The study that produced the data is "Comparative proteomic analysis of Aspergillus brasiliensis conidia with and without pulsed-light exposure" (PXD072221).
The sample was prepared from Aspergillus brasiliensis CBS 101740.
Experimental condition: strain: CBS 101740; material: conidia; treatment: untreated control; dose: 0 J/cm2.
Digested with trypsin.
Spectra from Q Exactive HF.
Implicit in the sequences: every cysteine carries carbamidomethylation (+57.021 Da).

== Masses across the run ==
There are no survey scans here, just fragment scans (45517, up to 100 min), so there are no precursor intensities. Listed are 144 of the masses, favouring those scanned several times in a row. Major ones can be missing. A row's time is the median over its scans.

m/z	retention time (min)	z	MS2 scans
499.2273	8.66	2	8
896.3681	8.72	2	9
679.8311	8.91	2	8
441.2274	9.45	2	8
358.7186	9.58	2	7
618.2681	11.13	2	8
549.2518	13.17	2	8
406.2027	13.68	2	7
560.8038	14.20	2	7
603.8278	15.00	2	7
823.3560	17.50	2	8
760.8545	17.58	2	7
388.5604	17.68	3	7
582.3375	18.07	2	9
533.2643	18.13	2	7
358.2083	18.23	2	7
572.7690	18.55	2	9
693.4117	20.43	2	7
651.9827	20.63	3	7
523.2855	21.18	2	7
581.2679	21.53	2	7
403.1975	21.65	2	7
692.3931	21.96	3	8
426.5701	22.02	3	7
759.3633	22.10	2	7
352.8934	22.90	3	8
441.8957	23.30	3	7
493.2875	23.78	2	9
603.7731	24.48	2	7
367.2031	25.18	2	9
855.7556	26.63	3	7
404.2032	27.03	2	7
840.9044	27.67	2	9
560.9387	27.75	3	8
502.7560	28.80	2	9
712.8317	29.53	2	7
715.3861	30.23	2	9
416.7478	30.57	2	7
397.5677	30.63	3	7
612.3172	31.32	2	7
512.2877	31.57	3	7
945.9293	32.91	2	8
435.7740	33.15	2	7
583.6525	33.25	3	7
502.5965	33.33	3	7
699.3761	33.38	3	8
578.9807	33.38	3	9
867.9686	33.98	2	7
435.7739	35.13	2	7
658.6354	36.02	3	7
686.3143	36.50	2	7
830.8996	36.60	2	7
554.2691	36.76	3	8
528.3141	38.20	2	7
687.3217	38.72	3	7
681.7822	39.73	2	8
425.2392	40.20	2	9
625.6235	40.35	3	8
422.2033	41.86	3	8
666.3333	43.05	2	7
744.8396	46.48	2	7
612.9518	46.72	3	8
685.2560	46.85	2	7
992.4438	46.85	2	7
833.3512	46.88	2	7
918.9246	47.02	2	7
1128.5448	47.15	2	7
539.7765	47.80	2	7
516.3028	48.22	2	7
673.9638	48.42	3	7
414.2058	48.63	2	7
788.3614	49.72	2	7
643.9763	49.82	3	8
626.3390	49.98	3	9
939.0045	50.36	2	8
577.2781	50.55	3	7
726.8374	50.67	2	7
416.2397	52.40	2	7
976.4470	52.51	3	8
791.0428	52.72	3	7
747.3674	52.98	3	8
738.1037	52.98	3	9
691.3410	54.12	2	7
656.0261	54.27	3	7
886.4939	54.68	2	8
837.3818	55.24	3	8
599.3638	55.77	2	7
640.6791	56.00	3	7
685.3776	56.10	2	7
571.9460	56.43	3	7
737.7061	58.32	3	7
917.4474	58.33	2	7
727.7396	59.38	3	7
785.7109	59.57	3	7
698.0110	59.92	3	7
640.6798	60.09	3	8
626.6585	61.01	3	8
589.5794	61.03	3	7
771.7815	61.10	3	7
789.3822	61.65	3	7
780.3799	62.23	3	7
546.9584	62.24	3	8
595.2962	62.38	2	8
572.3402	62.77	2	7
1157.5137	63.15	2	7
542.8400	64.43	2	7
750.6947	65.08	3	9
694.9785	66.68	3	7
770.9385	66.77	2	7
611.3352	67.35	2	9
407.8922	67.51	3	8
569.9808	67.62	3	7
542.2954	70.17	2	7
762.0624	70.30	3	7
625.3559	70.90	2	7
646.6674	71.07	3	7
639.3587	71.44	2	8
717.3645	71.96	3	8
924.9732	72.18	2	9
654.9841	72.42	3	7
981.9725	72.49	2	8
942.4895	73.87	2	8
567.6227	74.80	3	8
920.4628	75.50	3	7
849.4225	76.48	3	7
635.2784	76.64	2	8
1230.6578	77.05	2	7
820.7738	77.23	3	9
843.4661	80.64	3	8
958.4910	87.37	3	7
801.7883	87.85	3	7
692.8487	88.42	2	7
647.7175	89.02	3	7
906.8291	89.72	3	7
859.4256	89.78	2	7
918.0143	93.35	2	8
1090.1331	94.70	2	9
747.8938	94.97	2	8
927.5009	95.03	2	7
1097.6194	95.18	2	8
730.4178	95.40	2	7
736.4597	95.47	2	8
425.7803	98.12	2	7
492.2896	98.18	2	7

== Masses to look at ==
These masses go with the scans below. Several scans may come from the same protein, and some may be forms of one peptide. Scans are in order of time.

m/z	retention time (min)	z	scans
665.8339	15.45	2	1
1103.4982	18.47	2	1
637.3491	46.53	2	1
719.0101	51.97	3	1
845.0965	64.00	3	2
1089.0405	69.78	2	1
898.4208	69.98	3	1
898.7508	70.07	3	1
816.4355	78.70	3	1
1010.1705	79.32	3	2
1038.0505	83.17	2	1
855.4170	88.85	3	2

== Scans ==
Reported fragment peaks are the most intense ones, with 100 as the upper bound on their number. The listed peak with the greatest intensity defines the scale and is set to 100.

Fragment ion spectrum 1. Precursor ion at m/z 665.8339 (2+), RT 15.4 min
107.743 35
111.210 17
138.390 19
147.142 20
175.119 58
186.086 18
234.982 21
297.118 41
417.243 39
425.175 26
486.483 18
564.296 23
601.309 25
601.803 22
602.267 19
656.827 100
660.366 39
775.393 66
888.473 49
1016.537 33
Candidates:
  EGQQLDKDIER (very high)
From: NIPSNAP domain-containing protein (ASPBRDRAFT_51015, A0A1L9V348)
Labelled peaks:
175.12 y1
417.24 y3
660.37 y5
775.39 y6
888.47 y7
1016.54 y8
601.31 y10++
564.30 y9-NH3++
297.12 b3-H2O
425.18 b4-H2O
656.83 p-H2O++
186.09 internal GQ

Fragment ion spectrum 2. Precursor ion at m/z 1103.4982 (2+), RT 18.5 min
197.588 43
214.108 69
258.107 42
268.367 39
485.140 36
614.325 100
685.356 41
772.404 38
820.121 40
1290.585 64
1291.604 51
Candidates:
  EQQESQSVDASGSTSAPSPASR (low)
From: NIPSNAP domain-containing protein (ASPBRDRAFT_51015, A0A1L9V348), if the peptide is right
Labelled peaks:
614.33 y6
685.36 y7
1290.59 y14
258.11 b2

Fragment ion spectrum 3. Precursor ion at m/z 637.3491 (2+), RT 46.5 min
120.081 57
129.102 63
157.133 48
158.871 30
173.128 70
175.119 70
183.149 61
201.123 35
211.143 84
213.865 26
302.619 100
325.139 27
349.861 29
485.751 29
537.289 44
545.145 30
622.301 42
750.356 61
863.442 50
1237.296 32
Candidates:
  TVPLIQTMQSR (very high)
From: NIPSNAP domain-containing protein (ASPBRDRAFT_51015, A0A1L9V348)
Labelled peaks:
175.12 y1
622.30 y5
750.36 y6
863.44 y7
537.29 y9++
201.12 b2
173.13 a2

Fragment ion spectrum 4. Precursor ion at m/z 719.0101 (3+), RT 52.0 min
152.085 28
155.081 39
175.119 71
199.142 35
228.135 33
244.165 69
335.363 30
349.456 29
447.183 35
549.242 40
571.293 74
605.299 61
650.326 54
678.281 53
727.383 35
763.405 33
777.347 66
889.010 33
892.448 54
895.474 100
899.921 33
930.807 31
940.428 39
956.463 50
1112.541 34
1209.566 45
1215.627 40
Candidates:
  VHDHLLLEEEYVENMER (high)
From: 26S proteasome regulatory subunit 4 homolog (ASPBRDRAFT_57964, A0A1L9UAB2)
Labelled peaks:
175.12 y1
549.24 y4
678.28 y5
777.35 y6
940.43 y7

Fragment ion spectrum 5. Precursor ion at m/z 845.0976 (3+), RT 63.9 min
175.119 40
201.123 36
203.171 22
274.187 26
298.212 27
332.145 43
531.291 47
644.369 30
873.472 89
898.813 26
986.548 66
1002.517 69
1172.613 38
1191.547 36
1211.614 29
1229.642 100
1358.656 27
Candidates:
  LDKAPTESYADIGGLETQIQEVR (high)
From: 26S proteasome regulatory subunit 4 homolog (ASPBRDRAFT_57964, A0A1L9UAB2)
Labelled peaks:
175.12 y1
274.19 y2
531.29 y4
644.37 y5
873.47 y7
1002.52 y8
1172.61 y10
1229.64 y11
1191.55 b11
1211.61 y11-H2O
201.12 a2

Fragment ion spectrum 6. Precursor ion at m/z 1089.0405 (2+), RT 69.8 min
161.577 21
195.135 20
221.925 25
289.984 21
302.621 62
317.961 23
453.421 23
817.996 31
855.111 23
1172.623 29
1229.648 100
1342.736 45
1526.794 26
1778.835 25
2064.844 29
Candidates:
  APTESYADIGGLETQIQEVR (low)
From: 26S proteasome regulatory subunit 4 homolog (ASPBRDRAFT_57964, A0A1L9UAB2), if the peptide is right
Labelled peaks:
1172.62 y10
1229.65 y11
1342.74 y12

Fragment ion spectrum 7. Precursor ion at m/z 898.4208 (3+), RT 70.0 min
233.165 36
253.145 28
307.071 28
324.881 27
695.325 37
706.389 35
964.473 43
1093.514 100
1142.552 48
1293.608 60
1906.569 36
Candidates:
  LFCISGHVNNPCTVEEEMSISLR selected as M+1 (low)
From: NADH dehydrogenase [ubiquinone] flavoprotein 1, mitochondrial (ASPBRDRAFT_43883, A0A1L9UHB0), if the peptide is right
Labelled peaks:
706.39 y6
964.47 y8
1093.51 y9
1142.55 b10
233.17 a2

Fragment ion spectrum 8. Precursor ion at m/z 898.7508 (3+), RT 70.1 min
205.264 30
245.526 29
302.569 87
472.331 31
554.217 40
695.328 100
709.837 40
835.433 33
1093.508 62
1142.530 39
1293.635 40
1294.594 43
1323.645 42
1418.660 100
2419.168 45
Candidates:
  LFCISGHVNNPCTVEEEMSISLR selected as M+2 (very low)
  LFCISGHVNN[Deamidated]PCTVEEEMSISLR selected as M+1 (very low)
  LFCISGHVN[Deamidated]NPCTVEEEMSISLR selected as M+1 (very low)
From: NADH dehydrogenase [ubiquinone] flavoprotein 1, mitochondrial (ASPBRDRAFT_43883, A0A1L9UHB0), if the peptide is right
Labelled peaks (best match):
835.43 y7
1093.51 y9
1293.64 y11
1142.53 b10

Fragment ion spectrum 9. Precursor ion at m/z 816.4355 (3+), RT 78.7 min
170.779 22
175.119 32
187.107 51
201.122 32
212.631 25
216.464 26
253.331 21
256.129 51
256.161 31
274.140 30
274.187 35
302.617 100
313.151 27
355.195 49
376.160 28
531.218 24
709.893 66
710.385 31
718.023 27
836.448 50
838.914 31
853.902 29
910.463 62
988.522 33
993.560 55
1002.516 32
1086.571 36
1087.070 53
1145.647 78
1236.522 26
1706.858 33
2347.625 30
Candidates:
  SVSVVGVLTEESDPLVSVM[Oxidation]KLDK (high)
From: 26S proteasome regulatory subunit 4 homolog (ASPBRDRAFT_57964, A0A1L9UAB2)
Labelled peaks:
836.45 y7
1145.65 y10
1706.86 y15
910.46 y16++
988.52 y18++
187.11 b2
274.14 b3
256.13 b3-H2O
355.20 b4-H2O

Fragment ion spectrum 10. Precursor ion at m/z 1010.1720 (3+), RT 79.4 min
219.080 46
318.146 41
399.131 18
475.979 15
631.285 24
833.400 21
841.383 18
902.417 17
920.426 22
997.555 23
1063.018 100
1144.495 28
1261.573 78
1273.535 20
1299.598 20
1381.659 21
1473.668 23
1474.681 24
Candidates: unknown

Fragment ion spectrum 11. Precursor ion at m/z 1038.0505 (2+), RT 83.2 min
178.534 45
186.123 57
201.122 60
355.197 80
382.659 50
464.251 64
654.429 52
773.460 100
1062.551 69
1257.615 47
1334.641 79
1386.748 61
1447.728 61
Relative to scan 9, this peptide measures about 372.20 Da lighter. Shifted by that mass: that scan's y7 to 464.25 (y4 here), y10 to 773.46 (y7 here), y15 to 1334.64 (y12 here).
Candidates:
  SVSVVGVLTEESDPLVSVMK (low)
From: 26S proteasome regulatory subunit 4 homolog (ASPBRDRAFT_57964, A0A1L9UAB2), if the peptide is right
Labelled peaks:
464.25 y4
773.46 y7
1334.64 y12
1447.73 y13
355.20 b4-H2O

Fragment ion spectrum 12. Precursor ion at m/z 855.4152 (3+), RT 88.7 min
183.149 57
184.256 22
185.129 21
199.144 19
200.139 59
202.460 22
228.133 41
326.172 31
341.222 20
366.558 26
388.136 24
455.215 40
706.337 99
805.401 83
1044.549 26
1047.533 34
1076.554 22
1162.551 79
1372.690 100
Candidates: not identified

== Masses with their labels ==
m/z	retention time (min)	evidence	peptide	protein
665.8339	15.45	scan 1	EGQQLDKDIER	NIPSNAP domain-containing protein (A0A1L9V348)
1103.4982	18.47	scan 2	EQQESQSVDASGSTSAPSPASR (uncertain)	NIPSNAP domain-containing protein (A0A1L9V348), if the peptide is right
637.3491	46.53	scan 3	TVPLIQTMQSR	NIPSNAP domain-containing protein (A0A1L9V348)
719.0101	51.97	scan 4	VHDHLLLEEEYVENMER	26S proteasome regulatory subunit 4 homolog (A0A1L9UAB2)
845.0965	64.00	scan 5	LDKAPTESYADIGGLETQIQEVR	26S proteasome regulatory subunit 4 homolog (A0A1L9UAB2)
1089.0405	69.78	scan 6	APTESYADIGGLETQIQEVR (uncertain)	26S proteasome regulatory subunit 4 homolog (A0A1L9UAB2), if the peptide is right
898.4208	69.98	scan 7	LFCISGHVNNPCTVEEEMSISLR selected as M+1 (uncertain)	NADH dehydrogenase [ubiquinone] flavoprotein 1, mitochondrial (A0A1L9UHB0), if the peptide is right
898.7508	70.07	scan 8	LFCISGHVNNPCTVEEEMSISLR selected as M+2 (only a guess)	NADH dehydrogenase [ubiquinone] flavoprotein 1, mitochondrial (A0A1L9UHB0), if the peptide is right
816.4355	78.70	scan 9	SVSVVGVLTEESDPLVSVM[Oxidation]KLDK	26S proteasome regulatory subunit 4 homolog (A0A1L9UAB2)
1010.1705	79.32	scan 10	unassigned	-
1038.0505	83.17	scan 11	SVSVVGVLTEESDPLVSVMK (uncertain)	26S proteasome regulatory subunit 4 homolog (A0A1L9UAB2), if the peptide is right
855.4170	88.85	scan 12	unassigned	-

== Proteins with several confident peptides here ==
- Scans 1 and 3: 2 peptides of NIPSNAP domain-containing protein (ASPBRDRAFT_51015, A0A1L9V348). These scans cover residues 152-162 and 365-375 of its 386 residues. Scan 2 may belong here too.
- Scans 4, 5 and 9: 3 peptides of 26S proteasome regulatory subunit 4 homolog (ASPBRDRAFT_57964, A0A1L9UAB2). These scans cover residues 4-20 and 108-150 of its 967 residues. Scans 6 and 11 may belong here too.